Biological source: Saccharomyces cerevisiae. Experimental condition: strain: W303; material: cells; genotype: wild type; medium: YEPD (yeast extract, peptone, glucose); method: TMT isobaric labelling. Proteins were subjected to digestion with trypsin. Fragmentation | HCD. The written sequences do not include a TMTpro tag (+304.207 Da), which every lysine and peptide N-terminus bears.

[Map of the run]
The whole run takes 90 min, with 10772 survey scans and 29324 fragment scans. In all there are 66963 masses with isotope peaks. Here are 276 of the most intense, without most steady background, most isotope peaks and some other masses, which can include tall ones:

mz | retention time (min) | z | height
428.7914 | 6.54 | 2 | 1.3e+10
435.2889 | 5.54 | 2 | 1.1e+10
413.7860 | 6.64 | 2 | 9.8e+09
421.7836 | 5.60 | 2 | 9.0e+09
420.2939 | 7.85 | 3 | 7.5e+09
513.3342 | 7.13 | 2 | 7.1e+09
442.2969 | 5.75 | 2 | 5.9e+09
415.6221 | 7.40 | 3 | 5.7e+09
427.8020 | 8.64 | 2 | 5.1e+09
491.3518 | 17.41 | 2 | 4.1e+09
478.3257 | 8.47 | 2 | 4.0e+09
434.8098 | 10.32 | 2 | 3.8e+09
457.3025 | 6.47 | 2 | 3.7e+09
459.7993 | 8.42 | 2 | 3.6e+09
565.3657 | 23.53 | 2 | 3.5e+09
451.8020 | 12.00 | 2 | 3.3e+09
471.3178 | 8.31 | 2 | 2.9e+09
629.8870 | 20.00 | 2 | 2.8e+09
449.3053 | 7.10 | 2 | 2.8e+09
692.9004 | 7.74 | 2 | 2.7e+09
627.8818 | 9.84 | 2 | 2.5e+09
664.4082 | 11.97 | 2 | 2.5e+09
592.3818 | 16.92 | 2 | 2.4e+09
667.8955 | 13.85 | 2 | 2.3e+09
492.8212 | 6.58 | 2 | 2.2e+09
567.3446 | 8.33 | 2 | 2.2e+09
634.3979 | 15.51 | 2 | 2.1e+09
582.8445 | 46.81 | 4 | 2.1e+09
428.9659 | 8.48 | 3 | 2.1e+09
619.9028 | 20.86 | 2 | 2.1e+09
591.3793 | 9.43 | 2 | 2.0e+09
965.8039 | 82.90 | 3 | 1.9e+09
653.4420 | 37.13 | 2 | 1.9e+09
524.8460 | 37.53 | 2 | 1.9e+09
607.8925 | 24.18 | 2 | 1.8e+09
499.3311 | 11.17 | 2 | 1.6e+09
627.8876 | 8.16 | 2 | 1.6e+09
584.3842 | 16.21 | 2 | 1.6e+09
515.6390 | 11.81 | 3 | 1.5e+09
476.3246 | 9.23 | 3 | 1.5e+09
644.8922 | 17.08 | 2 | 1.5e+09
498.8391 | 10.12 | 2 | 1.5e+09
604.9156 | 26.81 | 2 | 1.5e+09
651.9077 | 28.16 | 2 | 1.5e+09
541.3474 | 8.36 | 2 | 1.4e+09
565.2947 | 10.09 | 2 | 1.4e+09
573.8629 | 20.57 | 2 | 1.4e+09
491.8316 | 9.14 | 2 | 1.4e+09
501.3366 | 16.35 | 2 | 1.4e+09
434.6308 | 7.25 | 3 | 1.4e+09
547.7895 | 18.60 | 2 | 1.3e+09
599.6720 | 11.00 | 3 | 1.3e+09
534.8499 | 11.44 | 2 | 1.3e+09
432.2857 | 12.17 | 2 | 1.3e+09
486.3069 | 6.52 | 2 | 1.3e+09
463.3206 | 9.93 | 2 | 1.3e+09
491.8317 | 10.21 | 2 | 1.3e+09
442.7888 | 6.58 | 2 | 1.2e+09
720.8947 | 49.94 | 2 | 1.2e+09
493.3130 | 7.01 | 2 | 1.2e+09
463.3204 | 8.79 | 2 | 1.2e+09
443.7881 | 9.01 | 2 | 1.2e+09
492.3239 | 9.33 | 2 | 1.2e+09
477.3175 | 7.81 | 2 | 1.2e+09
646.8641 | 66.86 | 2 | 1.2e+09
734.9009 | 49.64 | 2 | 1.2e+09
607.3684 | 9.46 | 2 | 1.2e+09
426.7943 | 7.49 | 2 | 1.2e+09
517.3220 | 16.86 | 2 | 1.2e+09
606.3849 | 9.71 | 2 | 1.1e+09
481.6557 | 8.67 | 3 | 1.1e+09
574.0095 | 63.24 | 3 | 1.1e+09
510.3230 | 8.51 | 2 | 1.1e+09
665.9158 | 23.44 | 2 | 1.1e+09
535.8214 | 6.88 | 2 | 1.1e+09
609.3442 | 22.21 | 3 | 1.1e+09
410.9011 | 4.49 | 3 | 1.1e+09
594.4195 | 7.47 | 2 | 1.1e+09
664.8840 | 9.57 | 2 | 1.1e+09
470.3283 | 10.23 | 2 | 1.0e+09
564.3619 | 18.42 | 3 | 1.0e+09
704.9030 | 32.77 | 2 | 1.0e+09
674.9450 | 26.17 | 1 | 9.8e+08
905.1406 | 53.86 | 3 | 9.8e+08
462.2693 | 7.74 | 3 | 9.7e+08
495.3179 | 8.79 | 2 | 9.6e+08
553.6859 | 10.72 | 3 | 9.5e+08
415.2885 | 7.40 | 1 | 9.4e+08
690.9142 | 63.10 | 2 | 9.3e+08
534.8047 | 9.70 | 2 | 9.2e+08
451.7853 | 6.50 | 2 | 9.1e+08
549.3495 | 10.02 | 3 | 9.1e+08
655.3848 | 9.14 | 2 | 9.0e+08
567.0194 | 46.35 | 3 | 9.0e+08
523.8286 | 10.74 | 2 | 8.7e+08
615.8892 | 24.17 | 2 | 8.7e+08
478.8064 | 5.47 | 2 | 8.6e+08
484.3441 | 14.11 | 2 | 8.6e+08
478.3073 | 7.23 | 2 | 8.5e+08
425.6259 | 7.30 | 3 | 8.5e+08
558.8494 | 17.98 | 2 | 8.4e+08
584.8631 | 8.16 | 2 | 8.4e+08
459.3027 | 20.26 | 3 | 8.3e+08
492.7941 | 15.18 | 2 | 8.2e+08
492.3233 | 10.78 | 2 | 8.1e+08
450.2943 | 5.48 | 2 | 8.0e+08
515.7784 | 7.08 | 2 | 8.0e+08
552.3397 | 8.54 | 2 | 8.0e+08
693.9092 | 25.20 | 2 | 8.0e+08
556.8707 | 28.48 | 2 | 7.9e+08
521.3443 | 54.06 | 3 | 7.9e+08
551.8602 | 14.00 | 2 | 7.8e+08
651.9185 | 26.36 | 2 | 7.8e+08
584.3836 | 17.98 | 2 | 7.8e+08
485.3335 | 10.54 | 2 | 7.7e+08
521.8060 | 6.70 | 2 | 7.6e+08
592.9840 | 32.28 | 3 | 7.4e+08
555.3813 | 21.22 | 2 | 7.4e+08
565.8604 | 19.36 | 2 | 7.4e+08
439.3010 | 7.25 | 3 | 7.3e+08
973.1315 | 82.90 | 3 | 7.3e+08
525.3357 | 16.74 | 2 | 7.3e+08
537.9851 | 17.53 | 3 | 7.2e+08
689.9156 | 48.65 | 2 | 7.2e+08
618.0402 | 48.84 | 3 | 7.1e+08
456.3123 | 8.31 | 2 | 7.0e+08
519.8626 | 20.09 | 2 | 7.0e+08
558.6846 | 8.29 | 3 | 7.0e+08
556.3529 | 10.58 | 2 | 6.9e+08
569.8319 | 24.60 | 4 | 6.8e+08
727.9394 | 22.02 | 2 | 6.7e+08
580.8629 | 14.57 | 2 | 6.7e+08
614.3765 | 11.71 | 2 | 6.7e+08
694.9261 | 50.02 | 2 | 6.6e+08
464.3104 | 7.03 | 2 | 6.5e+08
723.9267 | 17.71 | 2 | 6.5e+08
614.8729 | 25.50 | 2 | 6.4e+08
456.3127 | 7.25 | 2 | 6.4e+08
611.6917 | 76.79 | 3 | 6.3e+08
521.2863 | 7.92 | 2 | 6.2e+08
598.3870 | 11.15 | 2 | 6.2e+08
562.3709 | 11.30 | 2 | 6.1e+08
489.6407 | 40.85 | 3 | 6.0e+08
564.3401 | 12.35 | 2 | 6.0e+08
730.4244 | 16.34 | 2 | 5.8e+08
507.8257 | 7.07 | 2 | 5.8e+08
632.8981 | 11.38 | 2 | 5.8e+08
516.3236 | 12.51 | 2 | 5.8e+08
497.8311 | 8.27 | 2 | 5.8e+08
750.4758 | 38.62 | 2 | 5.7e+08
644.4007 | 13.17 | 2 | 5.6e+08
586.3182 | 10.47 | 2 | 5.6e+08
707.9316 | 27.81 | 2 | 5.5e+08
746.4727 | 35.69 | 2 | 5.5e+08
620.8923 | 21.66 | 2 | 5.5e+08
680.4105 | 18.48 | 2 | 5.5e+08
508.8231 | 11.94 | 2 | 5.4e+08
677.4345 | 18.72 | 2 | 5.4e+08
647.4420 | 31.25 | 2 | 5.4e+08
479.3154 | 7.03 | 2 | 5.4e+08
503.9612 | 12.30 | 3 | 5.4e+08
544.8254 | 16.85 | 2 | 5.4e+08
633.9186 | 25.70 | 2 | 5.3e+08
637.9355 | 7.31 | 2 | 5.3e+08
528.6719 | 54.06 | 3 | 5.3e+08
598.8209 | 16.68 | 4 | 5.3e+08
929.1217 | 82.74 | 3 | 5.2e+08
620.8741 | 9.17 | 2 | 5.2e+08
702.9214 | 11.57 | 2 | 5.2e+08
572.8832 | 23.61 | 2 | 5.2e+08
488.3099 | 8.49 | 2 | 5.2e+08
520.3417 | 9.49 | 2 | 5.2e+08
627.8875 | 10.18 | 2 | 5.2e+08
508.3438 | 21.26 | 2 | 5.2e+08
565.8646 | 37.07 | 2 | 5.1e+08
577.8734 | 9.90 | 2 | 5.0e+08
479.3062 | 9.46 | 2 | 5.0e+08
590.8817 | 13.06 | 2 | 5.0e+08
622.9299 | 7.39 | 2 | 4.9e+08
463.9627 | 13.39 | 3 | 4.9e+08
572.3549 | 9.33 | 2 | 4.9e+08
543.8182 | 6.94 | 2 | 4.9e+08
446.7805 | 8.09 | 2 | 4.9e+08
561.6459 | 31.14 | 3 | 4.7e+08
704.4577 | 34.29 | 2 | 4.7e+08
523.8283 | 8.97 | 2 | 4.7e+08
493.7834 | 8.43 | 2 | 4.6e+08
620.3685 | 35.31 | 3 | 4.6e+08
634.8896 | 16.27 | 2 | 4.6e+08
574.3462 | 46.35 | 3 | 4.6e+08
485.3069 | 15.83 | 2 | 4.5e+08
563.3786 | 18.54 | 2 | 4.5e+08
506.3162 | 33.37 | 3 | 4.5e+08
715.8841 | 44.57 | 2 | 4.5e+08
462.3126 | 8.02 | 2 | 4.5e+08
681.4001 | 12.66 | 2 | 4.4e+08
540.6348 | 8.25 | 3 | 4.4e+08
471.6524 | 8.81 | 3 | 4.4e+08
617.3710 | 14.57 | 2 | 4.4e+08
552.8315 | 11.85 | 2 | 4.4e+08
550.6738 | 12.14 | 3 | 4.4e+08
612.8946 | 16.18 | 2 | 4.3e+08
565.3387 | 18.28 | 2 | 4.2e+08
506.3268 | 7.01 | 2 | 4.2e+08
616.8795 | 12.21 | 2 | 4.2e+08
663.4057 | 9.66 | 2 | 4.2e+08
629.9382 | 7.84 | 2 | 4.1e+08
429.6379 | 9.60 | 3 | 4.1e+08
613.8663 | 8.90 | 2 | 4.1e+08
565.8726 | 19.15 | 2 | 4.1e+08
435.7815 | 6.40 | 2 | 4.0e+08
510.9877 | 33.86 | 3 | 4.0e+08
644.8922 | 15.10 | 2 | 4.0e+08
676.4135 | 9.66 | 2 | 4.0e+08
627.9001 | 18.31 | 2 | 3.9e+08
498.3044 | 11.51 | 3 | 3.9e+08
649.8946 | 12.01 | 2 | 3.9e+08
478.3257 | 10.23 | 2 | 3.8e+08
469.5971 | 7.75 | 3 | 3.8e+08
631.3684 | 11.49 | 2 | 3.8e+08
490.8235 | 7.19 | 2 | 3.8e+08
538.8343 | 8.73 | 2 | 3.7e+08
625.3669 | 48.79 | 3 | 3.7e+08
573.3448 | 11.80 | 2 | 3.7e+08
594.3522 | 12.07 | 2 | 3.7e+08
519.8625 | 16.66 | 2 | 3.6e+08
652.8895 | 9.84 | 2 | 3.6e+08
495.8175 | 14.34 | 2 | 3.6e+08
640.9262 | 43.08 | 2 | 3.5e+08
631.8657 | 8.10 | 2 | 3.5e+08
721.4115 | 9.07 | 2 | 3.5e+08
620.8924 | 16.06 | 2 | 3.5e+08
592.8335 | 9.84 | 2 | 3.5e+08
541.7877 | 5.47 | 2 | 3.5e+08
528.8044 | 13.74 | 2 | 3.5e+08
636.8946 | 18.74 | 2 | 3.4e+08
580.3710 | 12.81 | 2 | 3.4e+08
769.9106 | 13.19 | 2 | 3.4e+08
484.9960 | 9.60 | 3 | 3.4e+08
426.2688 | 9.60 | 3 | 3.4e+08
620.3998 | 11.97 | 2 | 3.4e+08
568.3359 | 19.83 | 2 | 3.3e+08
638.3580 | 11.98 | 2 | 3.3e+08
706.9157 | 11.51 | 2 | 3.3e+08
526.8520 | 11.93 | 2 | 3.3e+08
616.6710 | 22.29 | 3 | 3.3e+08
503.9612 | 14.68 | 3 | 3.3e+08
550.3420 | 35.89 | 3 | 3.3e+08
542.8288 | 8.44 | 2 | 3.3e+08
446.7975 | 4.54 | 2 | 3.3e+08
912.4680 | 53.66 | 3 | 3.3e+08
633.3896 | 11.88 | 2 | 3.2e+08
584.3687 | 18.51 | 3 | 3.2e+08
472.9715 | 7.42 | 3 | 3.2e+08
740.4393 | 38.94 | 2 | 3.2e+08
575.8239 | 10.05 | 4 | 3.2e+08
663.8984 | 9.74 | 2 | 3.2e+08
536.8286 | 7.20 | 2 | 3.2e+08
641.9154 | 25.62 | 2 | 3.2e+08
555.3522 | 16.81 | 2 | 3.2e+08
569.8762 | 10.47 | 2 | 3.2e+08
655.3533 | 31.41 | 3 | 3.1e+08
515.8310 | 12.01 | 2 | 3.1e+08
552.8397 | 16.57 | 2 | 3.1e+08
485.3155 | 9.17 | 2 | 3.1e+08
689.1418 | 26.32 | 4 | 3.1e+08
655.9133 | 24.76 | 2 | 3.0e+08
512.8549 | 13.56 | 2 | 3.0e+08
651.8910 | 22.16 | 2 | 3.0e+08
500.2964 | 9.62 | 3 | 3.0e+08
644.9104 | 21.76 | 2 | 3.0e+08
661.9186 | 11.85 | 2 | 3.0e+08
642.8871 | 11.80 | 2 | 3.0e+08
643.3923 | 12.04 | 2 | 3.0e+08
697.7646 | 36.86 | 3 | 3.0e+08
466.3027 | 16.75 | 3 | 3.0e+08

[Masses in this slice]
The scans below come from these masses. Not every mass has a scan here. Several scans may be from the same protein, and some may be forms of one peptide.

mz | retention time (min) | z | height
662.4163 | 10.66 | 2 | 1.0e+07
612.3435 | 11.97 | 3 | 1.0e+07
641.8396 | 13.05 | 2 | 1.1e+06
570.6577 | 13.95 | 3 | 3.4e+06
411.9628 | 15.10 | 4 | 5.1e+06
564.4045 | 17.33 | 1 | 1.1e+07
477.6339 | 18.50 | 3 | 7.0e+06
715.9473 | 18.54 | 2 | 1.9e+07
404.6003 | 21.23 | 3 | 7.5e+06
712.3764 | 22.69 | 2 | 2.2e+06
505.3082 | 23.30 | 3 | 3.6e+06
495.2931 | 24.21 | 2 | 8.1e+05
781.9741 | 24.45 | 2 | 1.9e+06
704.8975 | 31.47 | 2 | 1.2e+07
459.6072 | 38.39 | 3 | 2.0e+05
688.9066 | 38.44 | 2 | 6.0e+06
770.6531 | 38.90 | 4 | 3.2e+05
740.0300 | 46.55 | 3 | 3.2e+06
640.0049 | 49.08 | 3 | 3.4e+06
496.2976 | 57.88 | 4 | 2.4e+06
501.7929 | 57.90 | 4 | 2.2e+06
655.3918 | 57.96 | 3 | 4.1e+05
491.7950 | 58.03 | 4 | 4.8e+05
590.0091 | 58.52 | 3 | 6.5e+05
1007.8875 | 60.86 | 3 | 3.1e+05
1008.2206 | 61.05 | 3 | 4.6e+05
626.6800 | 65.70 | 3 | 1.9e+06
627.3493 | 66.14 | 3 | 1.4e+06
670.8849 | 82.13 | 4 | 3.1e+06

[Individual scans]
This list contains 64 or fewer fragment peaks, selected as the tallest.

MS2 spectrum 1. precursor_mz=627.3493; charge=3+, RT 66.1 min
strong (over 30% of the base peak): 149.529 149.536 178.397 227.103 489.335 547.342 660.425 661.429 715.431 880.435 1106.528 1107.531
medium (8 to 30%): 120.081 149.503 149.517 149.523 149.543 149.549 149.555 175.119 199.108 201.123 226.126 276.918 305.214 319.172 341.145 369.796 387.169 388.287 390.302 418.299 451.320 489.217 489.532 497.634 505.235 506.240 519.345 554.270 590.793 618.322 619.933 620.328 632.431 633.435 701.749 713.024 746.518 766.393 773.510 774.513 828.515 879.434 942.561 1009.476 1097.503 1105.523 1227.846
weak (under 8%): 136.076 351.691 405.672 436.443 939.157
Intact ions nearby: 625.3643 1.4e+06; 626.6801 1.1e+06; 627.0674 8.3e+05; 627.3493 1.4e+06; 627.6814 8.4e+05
Peak assignments: 175.119 is y1 +R, 319.172 is y3 +GS, 505.235 is y5 +GE, 618.322 is y6 +I, 879.434 is y8 +NF, 1105.523 is y10 +PE, 418.299 is b1 +L, 547.342 is b2 +E, 660.425 is b3 +L, 773.510 is b4 +I, 390.302 is a1, 519.345 is a2, 632.431 is a3, 341.145 is PEN internal, 120.081 is imm. F, 305.214 is cleaved tag, 506.240 is y5 13C, 633.435 is a3 13C, 661.429 is b3 13C, 774.513 is b4 13C, 880.435 is y8 13C, 1106.528 is y10 13C, 1107.531 is y10 13C2
Putative IDs: {"LELIPENFIGEGSR with an M+2 precursor": 0.99}
From: Large ribosomal subunit protein mL50 (MRPL13, Q02204)

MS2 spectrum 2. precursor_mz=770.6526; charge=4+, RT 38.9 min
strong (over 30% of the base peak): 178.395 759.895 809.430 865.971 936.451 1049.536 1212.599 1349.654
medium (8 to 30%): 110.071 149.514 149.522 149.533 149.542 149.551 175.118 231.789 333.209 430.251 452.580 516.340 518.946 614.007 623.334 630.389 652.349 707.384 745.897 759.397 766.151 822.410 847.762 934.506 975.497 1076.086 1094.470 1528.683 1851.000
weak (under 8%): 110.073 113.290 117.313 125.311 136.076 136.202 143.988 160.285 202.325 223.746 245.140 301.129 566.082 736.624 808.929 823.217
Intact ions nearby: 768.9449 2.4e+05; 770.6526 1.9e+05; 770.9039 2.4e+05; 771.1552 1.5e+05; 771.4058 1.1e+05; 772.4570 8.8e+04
Peak assignments: 175.118 is y1 +R, 707.384 is y6, 822.410 is y7 +D, 936.451 is y8 +N, 1049.536 is y9 +L, 1212.599 is y10 +Y, 1349.654 is y11 +H, 430.251 is b5^2+, 652.349 is b9^2+, 759.895 is b11^2+ +TN, 809.430 is b12^2+ +V, 865.971 is b13^2+ +L, 934.506 is b14^2+ +H, 623.334 is b14^3+, 630.389 is b3-NH3, 766.151 is parent-H2O^4+, 301.129 is HY internal, 110.071 is imm. H, 136.076 is imm. Y
Putative IDs: {"SVRPDQTSQTNVLHYLNDGQVTFR": 0.90}
From: DNA-directed RNA polymerase I subunit RPA135 (RPA135, P22138)

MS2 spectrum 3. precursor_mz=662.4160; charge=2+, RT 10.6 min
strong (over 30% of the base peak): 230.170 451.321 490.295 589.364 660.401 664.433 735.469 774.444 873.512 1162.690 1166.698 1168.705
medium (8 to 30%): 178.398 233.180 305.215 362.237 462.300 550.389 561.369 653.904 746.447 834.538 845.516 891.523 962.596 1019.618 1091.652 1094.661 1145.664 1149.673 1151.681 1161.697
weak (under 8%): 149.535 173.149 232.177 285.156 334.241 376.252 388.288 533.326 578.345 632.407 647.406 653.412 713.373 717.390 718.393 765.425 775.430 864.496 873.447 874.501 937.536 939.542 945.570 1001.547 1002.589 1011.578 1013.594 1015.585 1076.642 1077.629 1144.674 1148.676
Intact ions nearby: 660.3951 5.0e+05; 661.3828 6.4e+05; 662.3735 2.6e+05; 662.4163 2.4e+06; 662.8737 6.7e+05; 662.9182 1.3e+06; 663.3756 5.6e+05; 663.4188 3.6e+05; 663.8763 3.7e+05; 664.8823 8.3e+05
Peak assignments: 451.321 is y1 +K, 550.389 is y2 +V, 664.433 is y3 +N, 735.469 is y4 +A, 834.538 is y5 +V, 962.596 is y6 +Q, 362.237 is b1 +G, 490.295 is b2 +Q, 589.364 is b3 +V, 660.401 is b4 +A, 774.444 is b5 +N, 873.512 is b6 +V, 647.406 is y3-NH3, 945.570 is y6-NH3, 334.241 is a1, 462.300 is a2, 561.369 is a3, 632.407 is a4, 746.447 is a5, 845.516 is a6, 653.412 is parent-H2O^2+, 653.904 is parent-NH3^2+, 285.156 is VAN internal, 305.215 is cleaved tag
Putative IDs: {"GQVANVK": 0.99}
From: Large ribosomal subunit protein bL9m (MRPL50, P53724)

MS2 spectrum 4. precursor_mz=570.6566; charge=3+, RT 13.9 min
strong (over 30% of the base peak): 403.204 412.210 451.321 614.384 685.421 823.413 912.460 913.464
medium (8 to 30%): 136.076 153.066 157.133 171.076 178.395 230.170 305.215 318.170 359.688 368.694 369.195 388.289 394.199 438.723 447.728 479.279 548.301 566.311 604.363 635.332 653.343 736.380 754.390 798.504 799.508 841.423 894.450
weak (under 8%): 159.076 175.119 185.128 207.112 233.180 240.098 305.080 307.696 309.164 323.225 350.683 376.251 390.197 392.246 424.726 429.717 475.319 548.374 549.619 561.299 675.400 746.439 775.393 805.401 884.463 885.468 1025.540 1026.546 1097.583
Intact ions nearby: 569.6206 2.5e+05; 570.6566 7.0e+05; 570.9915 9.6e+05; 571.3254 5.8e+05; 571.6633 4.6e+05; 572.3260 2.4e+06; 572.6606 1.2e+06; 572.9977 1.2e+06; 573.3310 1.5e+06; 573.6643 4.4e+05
Peak assignments: 451.321 is y1 +K, 614.384 is y2 +Y, 307.696 is y2^2+, 685.421 is y3 +A, 798.504 is y4 +L, 392.246 is b1 +S, 479.279 is b2 +S, 566.311 is b3 +S, 653.343 is b4 +S, 754.390 is b5 +T, 841.423 is b6 +S, 912.460 is b7 +A, 1025.540 is b8 +L, 548.301 is b3-H2O, 635.332 is b4-H2O, 736.380 is b5-H2O, 823.413 is b6-H2O, 894.450 is b7-H2O, 884.463 is a7, 157.133 is AL-CO internal, 159.076 is SA internal, 185.128 is AL internal, 136.076 is imm. Y, 305.215 is cleaved tag, 799.508 is y4 13C, 913.464 is b7 13C
Putative IDs: {"SSSSTSALAYK": 0.99}
From: Acetolactate synthase small subunit, mitochondrial (ILV6, P25605)

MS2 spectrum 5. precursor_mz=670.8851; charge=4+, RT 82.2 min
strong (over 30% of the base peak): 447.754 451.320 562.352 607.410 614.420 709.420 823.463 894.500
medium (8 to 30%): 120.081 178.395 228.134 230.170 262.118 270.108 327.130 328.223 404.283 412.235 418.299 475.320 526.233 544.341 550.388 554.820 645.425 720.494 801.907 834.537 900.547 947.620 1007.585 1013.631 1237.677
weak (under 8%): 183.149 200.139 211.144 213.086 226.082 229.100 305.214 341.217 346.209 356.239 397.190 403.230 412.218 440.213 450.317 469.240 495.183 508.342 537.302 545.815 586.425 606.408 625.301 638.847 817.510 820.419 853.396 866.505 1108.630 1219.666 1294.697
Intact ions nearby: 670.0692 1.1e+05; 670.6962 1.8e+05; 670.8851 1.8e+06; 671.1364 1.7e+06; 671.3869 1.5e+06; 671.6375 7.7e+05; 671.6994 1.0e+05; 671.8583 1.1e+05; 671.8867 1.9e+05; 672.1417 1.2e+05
Peak assignments: 451.320 is y1 +K, 550.388 is y2 +V, 607.410 is y3 +G, 720.494 is y4 +L, 834.537 is y5 +N, 947.620 is y6 +L, 418.299 is b1 +I, 475.320 is b2 +G, 562.352 is b3 +S, 709.420 is b4 +F, 823.463 is b5 +N, 894.500 is b6 +A, 1007.585 is b7 +L, 1108.630 is b8 +T, 1237.677 is b9 +E, 1294.697 is b10 +G, 817.510 is y5-NH3, 544.341 is b3-H2O, 1219.666 is b9-H2O, 866.505 is a6, 200.139 is LN-CO internal, 213.086 is PD internal, 228.134 is LN internal, 262.118 is FN internal, 270.108 is GPD internal, 327.130 is GPDG internal, 341.217 is LLN internal, 440.213 is PDGGL internal, 120.081 is imm. F, 305.214 is cleaved tag
Putative IDs: {"IGSFNALTEGPDGGLLNLGVK": 0.99}
From: DNA-directed RNA polymerase I subunit RPA135 (RPA135, P22138)

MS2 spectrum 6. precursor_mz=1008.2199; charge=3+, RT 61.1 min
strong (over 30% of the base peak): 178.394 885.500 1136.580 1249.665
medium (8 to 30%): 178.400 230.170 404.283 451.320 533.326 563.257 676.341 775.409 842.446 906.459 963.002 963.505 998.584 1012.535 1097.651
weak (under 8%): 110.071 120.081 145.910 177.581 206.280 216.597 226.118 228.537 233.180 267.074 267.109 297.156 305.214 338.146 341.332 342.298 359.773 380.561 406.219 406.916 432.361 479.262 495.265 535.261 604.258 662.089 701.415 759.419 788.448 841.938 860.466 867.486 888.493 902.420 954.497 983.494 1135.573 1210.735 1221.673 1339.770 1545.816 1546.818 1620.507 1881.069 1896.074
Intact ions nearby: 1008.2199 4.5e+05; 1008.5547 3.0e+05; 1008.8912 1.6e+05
Peak assignments: 451.320 is y1 +K, 701.415 is y3 +YS, 788.448 is y4 +S, 885.500 is y5 +P, 998.584 is y6 +I, 1097.651 is y7 +V, 1210.735 is y8 +I, 1339.770 is y9 +E, 404.283 is b1 +V, 533.326 is b2 +E, 759.419 is b4 +PE, 860.466 is b5 +T, 1136.580 is b7 +FE, 1249.665 is b8 +I, 1545.816 is b11 +PQA, 841.938 is b12^2+ +H, 906.459 is b13^2+ +E, 963.002 is b14^2+ +I, 1012.535 is b15^2+ +V, 867.486 is y5-H2O, 954.497 is b14-NH3^2+, 1221.673 is a8, 226.118 is PQ internal, 267.109 is HE internal, 297.156 is PQA internal, 338.146 is AHE internal, 479.262 is HEIV internal, 563.257 is PQAHE internal, 604.258 is PETFE internal, 676.341 is PQAHEI internal, 110.071 is imm. H, 120.081 is imm. F, 305.214 is cleaved tag, 842.446 is b12^2+ 13C, 963.505 is b14^2+ 13C, 1546.818 is b11 13C
Putative IDs: {"VEPETFEIPQAHEIVIPSYSK with an M+1 precursor": 0.99}
From: SWI/SNF complex subunit SWI3 (SWI3, P32591)

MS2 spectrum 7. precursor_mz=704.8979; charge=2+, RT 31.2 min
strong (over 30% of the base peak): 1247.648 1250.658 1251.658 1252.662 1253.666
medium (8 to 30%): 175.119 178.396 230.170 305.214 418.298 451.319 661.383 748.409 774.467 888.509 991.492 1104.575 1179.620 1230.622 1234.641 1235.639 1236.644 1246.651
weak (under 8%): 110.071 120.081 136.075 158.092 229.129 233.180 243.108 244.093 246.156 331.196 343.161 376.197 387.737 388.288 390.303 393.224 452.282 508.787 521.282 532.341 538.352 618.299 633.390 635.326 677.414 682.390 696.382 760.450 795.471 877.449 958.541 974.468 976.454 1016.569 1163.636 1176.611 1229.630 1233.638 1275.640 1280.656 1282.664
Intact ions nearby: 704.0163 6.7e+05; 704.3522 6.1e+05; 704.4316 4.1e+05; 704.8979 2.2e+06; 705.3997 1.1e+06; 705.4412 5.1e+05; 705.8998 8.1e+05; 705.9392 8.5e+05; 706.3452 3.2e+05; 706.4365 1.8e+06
Peak assignments: 175.119 is y1 +R, 246.156 is y2 +A, 393.224 is y3 +F, 521.282 is y4 +Q, 635.326 is y5 +N, 748.409 is y6 +L, 877.449 is y7 +E, 991.492 is y8 +N, 418.298 is b1 +L, 532.341 is b2 +N, 661.383 is b3 +E, 774.467 is b4 +L, 888.509 is b5 +N, 1016.569 is b6 +Q, 1163.636 is b7 +F, 158.092 is y1-NH3, 229.129 is y2-NH3, 376.197 is y3-NH3, 618.299 is y5-NH3, 974.468 is y8-NH3, 390.303 is a1, 633.390 is a3, 696.382 is parent-NH3^2+, 120.081 is imm. F, 305.214 is cleaved tag
Putative IDs: {"LNELNQFAR": 0.99}
From: Pre-mRNA-splicing factor SLU7 (SLU7, Q02775)

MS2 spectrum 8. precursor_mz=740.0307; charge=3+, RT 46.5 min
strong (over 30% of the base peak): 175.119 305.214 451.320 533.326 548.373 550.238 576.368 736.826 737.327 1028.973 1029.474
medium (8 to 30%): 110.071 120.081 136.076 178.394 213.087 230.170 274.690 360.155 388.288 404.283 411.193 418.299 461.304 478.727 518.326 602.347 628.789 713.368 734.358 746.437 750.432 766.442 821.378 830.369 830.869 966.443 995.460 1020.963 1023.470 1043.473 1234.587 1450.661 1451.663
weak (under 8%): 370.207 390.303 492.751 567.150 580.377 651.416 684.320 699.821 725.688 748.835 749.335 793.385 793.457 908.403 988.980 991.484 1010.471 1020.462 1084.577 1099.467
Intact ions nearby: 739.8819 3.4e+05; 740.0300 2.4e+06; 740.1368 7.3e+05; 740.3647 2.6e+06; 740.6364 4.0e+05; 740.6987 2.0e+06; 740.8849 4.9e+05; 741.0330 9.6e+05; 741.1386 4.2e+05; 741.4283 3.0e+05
Peak assignments: no ion series assigned
Putative IDs: none found

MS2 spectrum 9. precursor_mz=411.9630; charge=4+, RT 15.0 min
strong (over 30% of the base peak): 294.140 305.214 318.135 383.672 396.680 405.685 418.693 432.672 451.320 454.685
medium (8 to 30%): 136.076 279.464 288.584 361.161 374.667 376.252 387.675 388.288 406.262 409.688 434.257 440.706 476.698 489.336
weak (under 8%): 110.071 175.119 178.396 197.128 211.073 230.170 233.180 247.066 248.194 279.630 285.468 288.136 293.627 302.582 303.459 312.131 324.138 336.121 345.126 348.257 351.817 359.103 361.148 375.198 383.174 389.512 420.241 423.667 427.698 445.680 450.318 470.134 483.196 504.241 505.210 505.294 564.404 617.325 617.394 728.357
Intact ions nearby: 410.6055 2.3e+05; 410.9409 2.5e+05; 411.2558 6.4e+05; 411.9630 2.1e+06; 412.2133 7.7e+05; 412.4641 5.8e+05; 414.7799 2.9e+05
Peak assignments: no ion series assigned
Putative IDs: no peptide assigned

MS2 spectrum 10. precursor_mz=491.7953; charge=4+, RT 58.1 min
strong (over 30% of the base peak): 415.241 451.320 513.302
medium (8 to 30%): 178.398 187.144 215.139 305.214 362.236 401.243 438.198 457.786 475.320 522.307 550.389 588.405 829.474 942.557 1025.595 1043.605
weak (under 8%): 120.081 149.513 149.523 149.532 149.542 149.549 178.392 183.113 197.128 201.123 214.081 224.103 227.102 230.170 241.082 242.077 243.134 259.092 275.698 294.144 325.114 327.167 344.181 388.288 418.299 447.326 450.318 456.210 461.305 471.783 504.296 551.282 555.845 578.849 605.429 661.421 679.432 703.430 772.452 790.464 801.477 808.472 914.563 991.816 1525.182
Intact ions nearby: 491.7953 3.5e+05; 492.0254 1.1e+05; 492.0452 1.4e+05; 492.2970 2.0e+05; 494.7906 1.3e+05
Peak assignments: 451.320 is y1 +K, 550.389 is y2 +V, 275.698 is y2^2+, 679.432 is y3 +E, 808.472 is y4 +E, 362.236 is b1 +G, 475.320 is b2 +L, 588.405 is b3 +L, 703.430 is b4 +D, 772.452 is b5 +S[Dehydrated], 829.474 is b6 +G, 942.557 is b7 +I, 1043.605 is b8 +T, 661.421 is y3-H2O, 790.464 is y4-H2O, 1025.595 is b8-H2O, 447.326 is a2, 801.477 is a6, 914.563 is a7, 187.144 is IT-CO internal, 197.128 is IT-H2O internal, 215.139 is IT internal, 241.082 is EE-H2O internal, 242.077 is DS[Dehydrated]G internal, 243.134 is IE internal, 259.092 is EE internal, 344.181 is TIE internal, 305.214 is cleaved tag
Putative IDs: {"GLLDS[Dehydrated]GITIEEVK": 0.85}
From: Large ribosomal subunit protein bL9m (MRPL50, P53724)

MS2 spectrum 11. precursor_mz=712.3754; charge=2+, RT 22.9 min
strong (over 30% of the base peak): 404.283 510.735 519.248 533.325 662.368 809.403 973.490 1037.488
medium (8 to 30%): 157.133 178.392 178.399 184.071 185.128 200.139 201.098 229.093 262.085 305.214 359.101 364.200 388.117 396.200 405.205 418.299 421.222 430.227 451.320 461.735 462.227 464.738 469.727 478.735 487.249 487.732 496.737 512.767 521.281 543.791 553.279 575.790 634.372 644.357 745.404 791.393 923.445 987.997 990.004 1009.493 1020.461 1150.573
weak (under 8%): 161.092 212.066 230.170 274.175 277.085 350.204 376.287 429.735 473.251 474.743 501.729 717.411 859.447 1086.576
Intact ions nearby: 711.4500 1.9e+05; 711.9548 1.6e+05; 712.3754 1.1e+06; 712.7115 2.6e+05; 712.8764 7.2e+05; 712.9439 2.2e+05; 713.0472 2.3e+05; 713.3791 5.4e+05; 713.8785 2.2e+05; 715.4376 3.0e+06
Peak assignments: no ion series assigned
Putative IDs: none found

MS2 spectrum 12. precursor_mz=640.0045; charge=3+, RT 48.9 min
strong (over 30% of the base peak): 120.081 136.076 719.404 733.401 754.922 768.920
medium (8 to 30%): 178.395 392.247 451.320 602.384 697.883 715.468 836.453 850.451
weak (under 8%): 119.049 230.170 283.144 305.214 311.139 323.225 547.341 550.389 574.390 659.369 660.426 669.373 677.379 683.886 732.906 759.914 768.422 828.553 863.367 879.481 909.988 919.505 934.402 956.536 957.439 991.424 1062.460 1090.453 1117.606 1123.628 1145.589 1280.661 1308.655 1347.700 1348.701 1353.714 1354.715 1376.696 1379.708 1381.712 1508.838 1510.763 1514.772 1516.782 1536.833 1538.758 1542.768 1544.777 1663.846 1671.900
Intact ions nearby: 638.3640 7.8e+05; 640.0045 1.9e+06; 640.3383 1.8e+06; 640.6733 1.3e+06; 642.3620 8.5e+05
Peak assignments: no ion series assigned
Putative IDs: unknown

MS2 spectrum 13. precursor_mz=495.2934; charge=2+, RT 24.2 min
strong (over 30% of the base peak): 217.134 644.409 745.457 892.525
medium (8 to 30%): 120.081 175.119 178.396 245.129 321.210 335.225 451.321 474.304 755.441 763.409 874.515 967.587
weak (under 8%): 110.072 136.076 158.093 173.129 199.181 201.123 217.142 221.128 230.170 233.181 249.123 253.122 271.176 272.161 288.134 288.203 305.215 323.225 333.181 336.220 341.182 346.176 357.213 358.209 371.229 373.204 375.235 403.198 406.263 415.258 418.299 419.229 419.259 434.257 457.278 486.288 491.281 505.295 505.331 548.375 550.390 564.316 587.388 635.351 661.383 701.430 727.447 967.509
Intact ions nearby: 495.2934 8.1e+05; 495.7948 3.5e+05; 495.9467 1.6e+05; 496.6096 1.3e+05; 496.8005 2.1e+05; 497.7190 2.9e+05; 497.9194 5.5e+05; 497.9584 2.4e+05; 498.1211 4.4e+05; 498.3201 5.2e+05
Peak assignments: no ion series assigned
Putative IDs: unassigned

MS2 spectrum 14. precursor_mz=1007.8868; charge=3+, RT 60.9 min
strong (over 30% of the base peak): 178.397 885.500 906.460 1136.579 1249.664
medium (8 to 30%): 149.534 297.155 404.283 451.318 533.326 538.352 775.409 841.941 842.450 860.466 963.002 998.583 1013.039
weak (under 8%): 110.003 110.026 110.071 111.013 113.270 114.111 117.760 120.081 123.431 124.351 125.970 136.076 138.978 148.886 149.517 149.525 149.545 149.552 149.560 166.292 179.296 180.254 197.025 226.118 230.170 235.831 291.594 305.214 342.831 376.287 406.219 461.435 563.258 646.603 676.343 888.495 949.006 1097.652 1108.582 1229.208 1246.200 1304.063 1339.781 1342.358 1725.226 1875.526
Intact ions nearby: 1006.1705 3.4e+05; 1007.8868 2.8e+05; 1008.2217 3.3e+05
Peak assignments: 451.318 is y1 +K, 538.352 is y2 +S, 885.500 is y5 +PSY, 998.583 is y6 +I, 1097.652 is y7 +V, 1339.781 is y9 +EI, 404.283 is b1 +V, 533.326 is b2 +E, 860.466 is b5 +PET, 1136.579 is b7 +FE, 1249.664 is b8 +I, 841.941 is b12^2+, 906.460 is b13^2+ +E, 963.002 is b14^2+ +I, 842.450 is b5-H2O, 376.287 is a1, 1108.582 is a7, 226.118 is PQ internal, 297.155 is PQA internal, 563.258 is PQAHE internal, 676.343 is PQAHEI internal, 110.071 is imm. H, 120.081 is imm. F, 136.076 is imm. Y, 305.214 is cleaved tag
Putative IDs: {"VEPETFEIPQAHEIVIPSYSK": 0.99}
From: SWI/SNF complex subunit SWI3 (SWI3, P32591)

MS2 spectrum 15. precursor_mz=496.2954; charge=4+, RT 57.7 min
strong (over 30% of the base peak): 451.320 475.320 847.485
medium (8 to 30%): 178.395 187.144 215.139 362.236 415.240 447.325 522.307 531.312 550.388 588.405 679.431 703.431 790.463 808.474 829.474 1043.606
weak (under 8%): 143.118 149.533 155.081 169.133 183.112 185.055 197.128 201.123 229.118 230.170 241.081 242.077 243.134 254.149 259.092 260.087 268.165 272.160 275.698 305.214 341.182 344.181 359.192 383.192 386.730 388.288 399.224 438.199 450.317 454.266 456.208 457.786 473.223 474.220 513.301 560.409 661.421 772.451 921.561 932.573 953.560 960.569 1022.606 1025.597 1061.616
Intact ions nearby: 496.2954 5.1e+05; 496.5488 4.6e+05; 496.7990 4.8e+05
Against scan 10, this peptide measures about 18.00 Da heavier. Recurring here: scan 10's b2, b3, b4, y1, y2, y2^2+, y3 and y4. Shifted by that mass: scan 10's b5 to 790.463, b6 to 847.485, b7 to 960.569, b8 to 1061.616.
Peak assignments: 451.320 is y1 +K, 550.388 is y2 +V, 275.698 is y2^2+, 679.431 is y3 +E, 808.474 is y4 +E, 921.561 is y5 +I, 1022.606 is y6 +T, 362.236 is b1 +G, 475.320 is b2 +L, 588.405 is b3 +L, 703.431 is b4 +D, 790.463 is b5 +S, 847.485 is b6 +G, 960.569 is b7 +I, 1061.616 is b8 +T, 661.421 is y3-H2O, 772.451 is b5-H2O, 829.474 is b6-H2O, 1043.606 is b8-H2O, 447.325 is a2, 560.409 is a3, 932.573 is a7, 187.144 is IT-CO internal, 197.128 is IT-H2O internal, 201.123 is LD-CO internal, 215.139 is IT internal, 229.118 is LD internal, 241.081 is EE-H2O internal, 242.077 is DSG-H2O internal, 243.134 is IE internal, 254.149 is GIT-H2O internal, 259.092 is EE internal, 260.087 is DSG internal, 272.160 is GIT internal, 344.181 is TIE internal, 359.192 is SGIT internal, 473.223 is TIEE internal, 305.214 is cleaved tag
Putative IDs: {"GLLDSGITIEEVK": 0.99}
From: Large ribosomal subunit protein bL9m (MRPL50, P53724)

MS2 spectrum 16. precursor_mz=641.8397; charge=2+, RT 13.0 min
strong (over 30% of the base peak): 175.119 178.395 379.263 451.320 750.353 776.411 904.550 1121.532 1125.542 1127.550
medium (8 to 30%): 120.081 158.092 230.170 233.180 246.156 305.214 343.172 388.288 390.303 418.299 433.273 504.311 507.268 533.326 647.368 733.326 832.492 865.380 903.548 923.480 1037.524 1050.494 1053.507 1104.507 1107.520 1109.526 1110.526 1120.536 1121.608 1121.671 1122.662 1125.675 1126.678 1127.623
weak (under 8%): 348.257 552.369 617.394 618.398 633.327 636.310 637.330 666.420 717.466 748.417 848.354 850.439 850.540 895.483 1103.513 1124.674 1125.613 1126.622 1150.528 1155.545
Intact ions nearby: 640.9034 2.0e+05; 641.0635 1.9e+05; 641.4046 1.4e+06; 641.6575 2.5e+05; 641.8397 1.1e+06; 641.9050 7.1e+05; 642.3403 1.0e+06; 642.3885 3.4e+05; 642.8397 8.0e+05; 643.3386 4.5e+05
Peak assignments: 175.119 is y1 +R, 246.156 is y2 +A, 507.268 is y4 +FN, 636.310 is y5 +E, 750.353 is y6 +N, 865.380 is y7 +D, 418.299 is b1 +I, 533.326 is b2 +D, 647.368 is b3 +N, 776.411 is b4 +E, 923.480 is b5 +F, 1037.524 is b6 +N, 158.092 is y1-NH3, 343.172 is y3-NH3, 733.326 is y6-NH3, 848.354 is y7-NH3, 390.303 is a1, 748.417 is a4, 895.483 is a5, 633.327 is parent-NH3^2+, 120.081 is imm. F, 305.214 is cleaved tag
Putative IDs: {"IDNEFNAR": 0.99}
From: Importin subunit beta-1 (KAP95, Q06142)

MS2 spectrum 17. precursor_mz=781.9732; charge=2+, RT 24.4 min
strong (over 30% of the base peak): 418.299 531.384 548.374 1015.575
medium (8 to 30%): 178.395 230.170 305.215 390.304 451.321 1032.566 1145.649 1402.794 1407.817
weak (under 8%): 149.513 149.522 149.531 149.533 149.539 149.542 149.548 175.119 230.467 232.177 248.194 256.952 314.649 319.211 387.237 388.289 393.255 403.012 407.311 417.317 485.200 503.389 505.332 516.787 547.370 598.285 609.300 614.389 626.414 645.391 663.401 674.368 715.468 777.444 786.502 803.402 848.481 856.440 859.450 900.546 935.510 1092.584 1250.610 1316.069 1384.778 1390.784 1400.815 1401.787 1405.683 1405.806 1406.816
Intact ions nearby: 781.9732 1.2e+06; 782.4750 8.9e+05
Peak assignments: 451.321 is y1 +K, 548.374 is y2 +P, 663.401 is y3 +D, 777.444 is y4 +N, 848.481 is y5 +A, 935.510 is y6 +S, 1032.566 is y7 +P, 516.787 is y7^2+, 1145.649 is y8 +L, 418.299 is b1 +I, 531.384 is b2 +L, 715.468 is b4 +PS, 786.502 is b5 +A, 900.546 is b6 +N, 1015.575 is b7 +D, 645.391 is y3-H2O, 390.304 is a1, 503.389 is a2, 485.200 is PSAND internal, 305.215 is cleaved tag
Putative IDs: {"ILPSANDPK": 0.99}
From: Large ribosomal subunit protein mL50 (MRPL13, Q02204)

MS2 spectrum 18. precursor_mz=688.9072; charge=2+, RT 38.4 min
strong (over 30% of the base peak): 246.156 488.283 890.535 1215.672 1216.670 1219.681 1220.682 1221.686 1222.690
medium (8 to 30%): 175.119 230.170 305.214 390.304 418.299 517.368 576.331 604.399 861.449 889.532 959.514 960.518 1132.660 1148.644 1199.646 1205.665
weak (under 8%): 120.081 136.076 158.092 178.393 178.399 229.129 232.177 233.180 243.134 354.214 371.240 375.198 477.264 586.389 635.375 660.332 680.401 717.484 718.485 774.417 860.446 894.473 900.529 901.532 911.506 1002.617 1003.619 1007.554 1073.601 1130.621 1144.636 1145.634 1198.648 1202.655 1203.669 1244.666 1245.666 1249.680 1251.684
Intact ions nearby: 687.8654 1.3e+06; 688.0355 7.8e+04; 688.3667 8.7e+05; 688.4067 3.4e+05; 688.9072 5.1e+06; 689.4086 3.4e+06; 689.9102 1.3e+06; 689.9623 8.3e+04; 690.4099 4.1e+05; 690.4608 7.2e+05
Peak assignments: 175.119 is y1 +R, 246.156 is y2 +A, 375.198 is y3 +E, 488.283 is y4 +L, 660.332 is y6 +GD, 860.446 is y8 +SI, 959.514 is y9 +V, 418.299 is b1 +I, 517.368 is b2 +V, 604.399 is b3 +S, 717.484 is b4 +I, 889.532 is b6 +GD, 1002.617 is b7 +L, 158.092 is y1-NH3, 229.129 is y2-NH3, 586.389 is b3-H2O, 390.304 is a1, 305.214 is cleaved tag
Putative IDs: {"IVSIGDLEAR": 0.99}
From: Pre-mRNA-splicing factor SLU7 (SLU7, Q02775)

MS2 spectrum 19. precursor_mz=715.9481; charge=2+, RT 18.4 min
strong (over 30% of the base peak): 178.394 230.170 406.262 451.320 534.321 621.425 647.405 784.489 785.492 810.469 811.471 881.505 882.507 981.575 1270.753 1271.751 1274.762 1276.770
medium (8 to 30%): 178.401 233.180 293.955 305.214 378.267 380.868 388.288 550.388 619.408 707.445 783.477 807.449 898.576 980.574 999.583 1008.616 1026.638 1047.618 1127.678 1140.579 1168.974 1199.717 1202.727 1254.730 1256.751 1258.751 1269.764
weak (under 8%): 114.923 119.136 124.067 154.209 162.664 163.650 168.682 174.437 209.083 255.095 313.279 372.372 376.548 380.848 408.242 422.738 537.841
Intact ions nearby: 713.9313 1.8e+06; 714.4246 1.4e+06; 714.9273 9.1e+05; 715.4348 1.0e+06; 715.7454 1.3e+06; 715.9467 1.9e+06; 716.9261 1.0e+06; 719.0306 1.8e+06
Peak assignments: 451.320 is y1 +K, 550.388 is y2 +V, 621.425 is y3 +A, 784.489 is y4 +Y, 406.262 is b1 +T, 534.321 is b2 +Q, 647.405 is b3 +I, 810.469 is b4 +Y, 881.505 is b5 +A, 980.574 is b6 +V, 378.267 is a1, 619.408 is a3, 305.214 is cleaved tag
Putative IDs: {"TQIYAVK": 0.99}
From: 13 kDa ribonucleoprotein-associated protein (SNU13, P39990)

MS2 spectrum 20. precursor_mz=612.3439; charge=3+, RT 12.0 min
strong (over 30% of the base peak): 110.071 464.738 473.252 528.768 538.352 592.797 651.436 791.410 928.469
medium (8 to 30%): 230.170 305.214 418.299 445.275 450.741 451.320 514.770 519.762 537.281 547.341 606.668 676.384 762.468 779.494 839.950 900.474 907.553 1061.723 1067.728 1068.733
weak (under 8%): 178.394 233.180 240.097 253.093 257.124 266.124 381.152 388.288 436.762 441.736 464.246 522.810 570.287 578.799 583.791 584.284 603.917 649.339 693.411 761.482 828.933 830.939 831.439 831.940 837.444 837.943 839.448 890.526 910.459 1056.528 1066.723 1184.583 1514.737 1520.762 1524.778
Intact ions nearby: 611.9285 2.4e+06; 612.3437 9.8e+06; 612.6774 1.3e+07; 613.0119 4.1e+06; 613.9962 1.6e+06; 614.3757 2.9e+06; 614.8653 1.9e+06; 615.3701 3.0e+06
Peak assignments: 451.320 is y1 +K, 538.352 is y2 +S, 651.436 is y3 +L, 779.494 is y4 +Q, 907.553 is y5 +Q, 522.810 is y6^2+ +H, 418.299 is b1 +L, 547.341 is b2 +E, 676.384 is b3 +E, 791.410 is b4 +D, 928.469 is b5 +H, 464.738 is b5^2+, 1056.528 is b6 +Q, 528.768 is b6^2+, 1184.583 is b7 +Q, 592.797 is b7^2+, 649.339 is b8^2+ +L, 761.482 is y4-H2O, 762.468 is y4-NH3, 890.526 is y5-NH3, 445.275 is y5-H2O^2+, 910.459 is b5-H2O, 519.762 is b6-H2O^2+, 583.791 is b7-H2O^2+, 584.284 is b7-NH3^2+, 900.474 is a5, 606.668 is parent-NH3^3+, 253.093 is DH internal, 257.124 is QQ internal, 266.124 is HQ internal, 381.152 is DHQ internal, 110.071 is imm. H, 305.214 is cleaved tag
Putative IDs: {"LEEDHQQLSK": 0.99}
From: Large ribosomal subunit protein bL9m (MRPL50, P53724)

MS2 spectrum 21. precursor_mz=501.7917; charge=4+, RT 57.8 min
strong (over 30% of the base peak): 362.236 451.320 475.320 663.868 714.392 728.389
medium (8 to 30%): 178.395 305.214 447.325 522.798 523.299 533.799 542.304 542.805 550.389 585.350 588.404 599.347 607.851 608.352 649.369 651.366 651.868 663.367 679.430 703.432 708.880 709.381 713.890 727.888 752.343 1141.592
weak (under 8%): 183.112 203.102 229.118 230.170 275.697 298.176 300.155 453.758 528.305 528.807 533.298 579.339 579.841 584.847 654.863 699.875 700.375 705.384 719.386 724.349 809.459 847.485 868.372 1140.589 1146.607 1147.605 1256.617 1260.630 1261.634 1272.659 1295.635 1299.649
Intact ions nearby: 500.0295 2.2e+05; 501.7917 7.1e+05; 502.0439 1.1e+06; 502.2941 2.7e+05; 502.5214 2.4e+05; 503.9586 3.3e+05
Relative to scan 15, the neutral mass is about 21.99 Da heavier. Shared peaks include scan 15's b2, b3, b4, b6, y1, y2, y2^2+ and y3.
Peak assignments: 451.320 is y1 +K, 550.389 is y2 +V, 275.697 is y2^2+, 679.430 is y3 +E, 522.798 is y6^2+ +TIE[Cation:Na], 579.339 is y7^2+ +I, 607.851 is y8^2+ +G, 651.366 is y9^2+ +S, 708.880 is y10^2+ +D, 362.236 is b1 +G, 475.320 is b2 +L, 588.404 is b3 +L, 703.432 is b4 +D, 847.485 is b6 +SG, 699.875 is y10-H2O^2+, 447.325 is a2, 229.118 is LD internal, 305.214 is cleaved tag, 523.299 is y6^2+ 13C, 651.868 is y9^2+ 13C, 700.375 is y10-H2O^2+ 13C
Putative IDs: {"GLLDSGITIEEVK and a sodium ion in place of a proton (+21.982 Da), position not fixed by the fragments": 0.90}
From: Large ribosomal subunit protein bL9m (MRPL50, P53724)

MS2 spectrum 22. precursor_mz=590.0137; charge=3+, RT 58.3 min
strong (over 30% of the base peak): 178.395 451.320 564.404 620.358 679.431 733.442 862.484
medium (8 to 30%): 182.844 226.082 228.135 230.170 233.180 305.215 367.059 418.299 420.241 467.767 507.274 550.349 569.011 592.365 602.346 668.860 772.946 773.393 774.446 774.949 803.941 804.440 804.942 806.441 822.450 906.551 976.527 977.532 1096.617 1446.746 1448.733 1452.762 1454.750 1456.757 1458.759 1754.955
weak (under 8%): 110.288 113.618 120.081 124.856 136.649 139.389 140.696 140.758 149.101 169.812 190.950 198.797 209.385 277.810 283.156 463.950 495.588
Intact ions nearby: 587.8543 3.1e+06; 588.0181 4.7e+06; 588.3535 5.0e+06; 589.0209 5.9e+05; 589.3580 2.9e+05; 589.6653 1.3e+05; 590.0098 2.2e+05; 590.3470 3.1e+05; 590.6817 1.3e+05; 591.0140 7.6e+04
Peak assignments: 451.320 is y1 +K, 564.404 is y2 +L, 679.431 is y3 +D, 906.551 is y5 +NL, 420.241 is b1 +D, 507.274 is b2 +S, 620.358 is b3 +I, 733.442 is b4 +L, 862.484 is b5 +E, 976.527 is b6 +N, 602.346 is b3-H2O, 592.365 is a3, 228.135 is NL internal, 305.215 is cleaved tag, 977.532 is b6 13C
Putative IDs: {"DSILENLDLK": 0.90}
From: Regulatory protein SWI6 (SWI6, P09959)

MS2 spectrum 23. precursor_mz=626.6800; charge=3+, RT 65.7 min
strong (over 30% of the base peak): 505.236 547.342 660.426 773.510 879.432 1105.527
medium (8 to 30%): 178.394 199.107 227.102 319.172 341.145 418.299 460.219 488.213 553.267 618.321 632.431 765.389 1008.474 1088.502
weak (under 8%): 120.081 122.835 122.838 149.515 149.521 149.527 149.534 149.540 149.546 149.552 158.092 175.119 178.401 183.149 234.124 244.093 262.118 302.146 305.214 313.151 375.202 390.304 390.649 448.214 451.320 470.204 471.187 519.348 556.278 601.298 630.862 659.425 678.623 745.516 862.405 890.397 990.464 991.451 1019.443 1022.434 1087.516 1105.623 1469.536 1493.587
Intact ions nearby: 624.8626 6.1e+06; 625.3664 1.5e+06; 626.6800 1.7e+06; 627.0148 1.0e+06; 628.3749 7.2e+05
Peak assignments: 175.119 is y1 +R, 319.172 is y3 +GS, 448.214 is y4 +E, 505.236 is y5 +G, 618.321 is y6 +I, 765.389 is y7 +F, 879.432 is y8 +N, 1008.474 is y9 +E, 1105.527 is y10 +P, 553.267 is y10^2+, 418.299 is b1 +L, 547.342 is b2 +E, 660.426 is b3 +L, 773.510 is b4 +I, 158.092 is y1-NH3, 302.146 is y3-NH3, 488.213 is y5-NH3, 601.298 is y6-NH3, 862.405 is y8-NH3, 990.464 is y9-H2O, 991.451 is y9-NH3, 1087.516 is y10-H2O, 1088.502 is y10-NH3, 390.304 is a1, 519.348 is a2, 632.431 is a3, 745.516 is a4, 199.107 is PE-CO internal, 227.102 is PE internal, 234.124 is NF-CO internal, 244.093 is EN internal, 262.118 is NF internal, 341.145 is PEN internal, 375.202 is NFI internal, 120.081 is imm. F, 305.214 is cleaved tag
Putative IDs: {"LELIPENFIGEGSR": 0.99}
From: Large ribosomal subunit protein mL50 (MRPL13, Q02204)

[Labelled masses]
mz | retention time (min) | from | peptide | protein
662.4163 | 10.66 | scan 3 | GQVANVK | MRPL50
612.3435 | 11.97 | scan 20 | LEEDHQQLSK | MRPL50
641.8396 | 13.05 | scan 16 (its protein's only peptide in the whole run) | IDNEFNAR | KAP95 (rests on one peptide)
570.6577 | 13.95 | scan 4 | SSSSTSALAYK | ILV6
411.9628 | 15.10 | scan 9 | no label | -
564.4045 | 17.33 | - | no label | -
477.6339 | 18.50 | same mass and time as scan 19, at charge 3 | TQIYAVK | SNU13
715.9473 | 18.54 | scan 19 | TQIYAVK | SNU13
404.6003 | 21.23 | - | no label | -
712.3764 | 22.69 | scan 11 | no label | -
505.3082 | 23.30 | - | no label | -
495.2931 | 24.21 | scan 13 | no label | -
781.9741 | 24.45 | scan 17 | ILPSANDPK | MRPL13
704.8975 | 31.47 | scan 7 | LNELNQFAR | SLU7
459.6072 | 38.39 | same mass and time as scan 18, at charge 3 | IVSIGDLEAR | SLU7
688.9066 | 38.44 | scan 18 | IVSIGDLEAR | SLU7
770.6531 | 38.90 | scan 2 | SVRPDQTSQTNVLHYLNDGQVTFR | RPA135
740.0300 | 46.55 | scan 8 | no label | -
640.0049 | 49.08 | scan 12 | no label | -
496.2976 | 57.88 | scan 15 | GLLDSGITIEEVK | MRPL50
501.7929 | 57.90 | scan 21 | GLLDSGITIEEVK + a sodium ion in place of a proton (+21.982 Da) (site open) | MRPL50
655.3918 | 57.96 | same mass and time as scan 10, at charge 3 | GLLDS[Dehydrated]GITIEEVK | MRPL50
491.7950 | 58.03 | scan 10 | GLLDS[Dehydrated]GITIEEVK | MRPL50
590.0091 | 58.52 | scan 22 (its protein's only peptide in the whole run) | DSILENLDLK | SWI6 (rests on one peptide)
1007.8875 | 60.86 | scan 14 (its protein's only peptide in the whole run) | VEPETFEIPQAHEIVIPSYSK | SWI3 (rests on one peptide)
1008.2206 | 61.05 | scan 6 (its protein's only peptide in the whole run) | VEPETFEIPQAHEIVIPSYSK with an M+1 precursor | SWI3 (rests on one peptide)
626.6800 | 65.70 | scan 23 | LELIPENFIGEGSR | MRPL13
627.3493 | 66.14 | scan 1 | LELIPENFIGEGSR with an M+2 precursor | MRPL13
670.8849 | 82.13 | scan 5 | IGSFNALTEGPDGGLLNLGVK | RPA135

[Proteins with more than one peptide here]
- Scans 1, 17 and 23: 2 peptides of Large ribosomal subunit protein mL50 (MRPL13, Q02204). These scans cover residues 84-97 and 193-201 of its 264 residues.
- Scans 2 and 5: 2 peptides of DNA-directed RNA polymerase I subunit RPA135 (RPA135, P22138). These scans cover residues 46-66 and 238-261 of its 1203 residues.
- Scans 3, 10, 15, 20 and 21: 3 peptides of Large ribosomal subunit protein bL9m (MRPL50, P53724). These scans cover residues 35-41, 80-89 and 121-133 of its 139 residues.
- Scans 7 and 18: 2 peptides of Pre-mRNA-splicing factor SLU7 (SLU7, Q02775). These scans cover residues 299-307 and 353-362 of its 382 residues.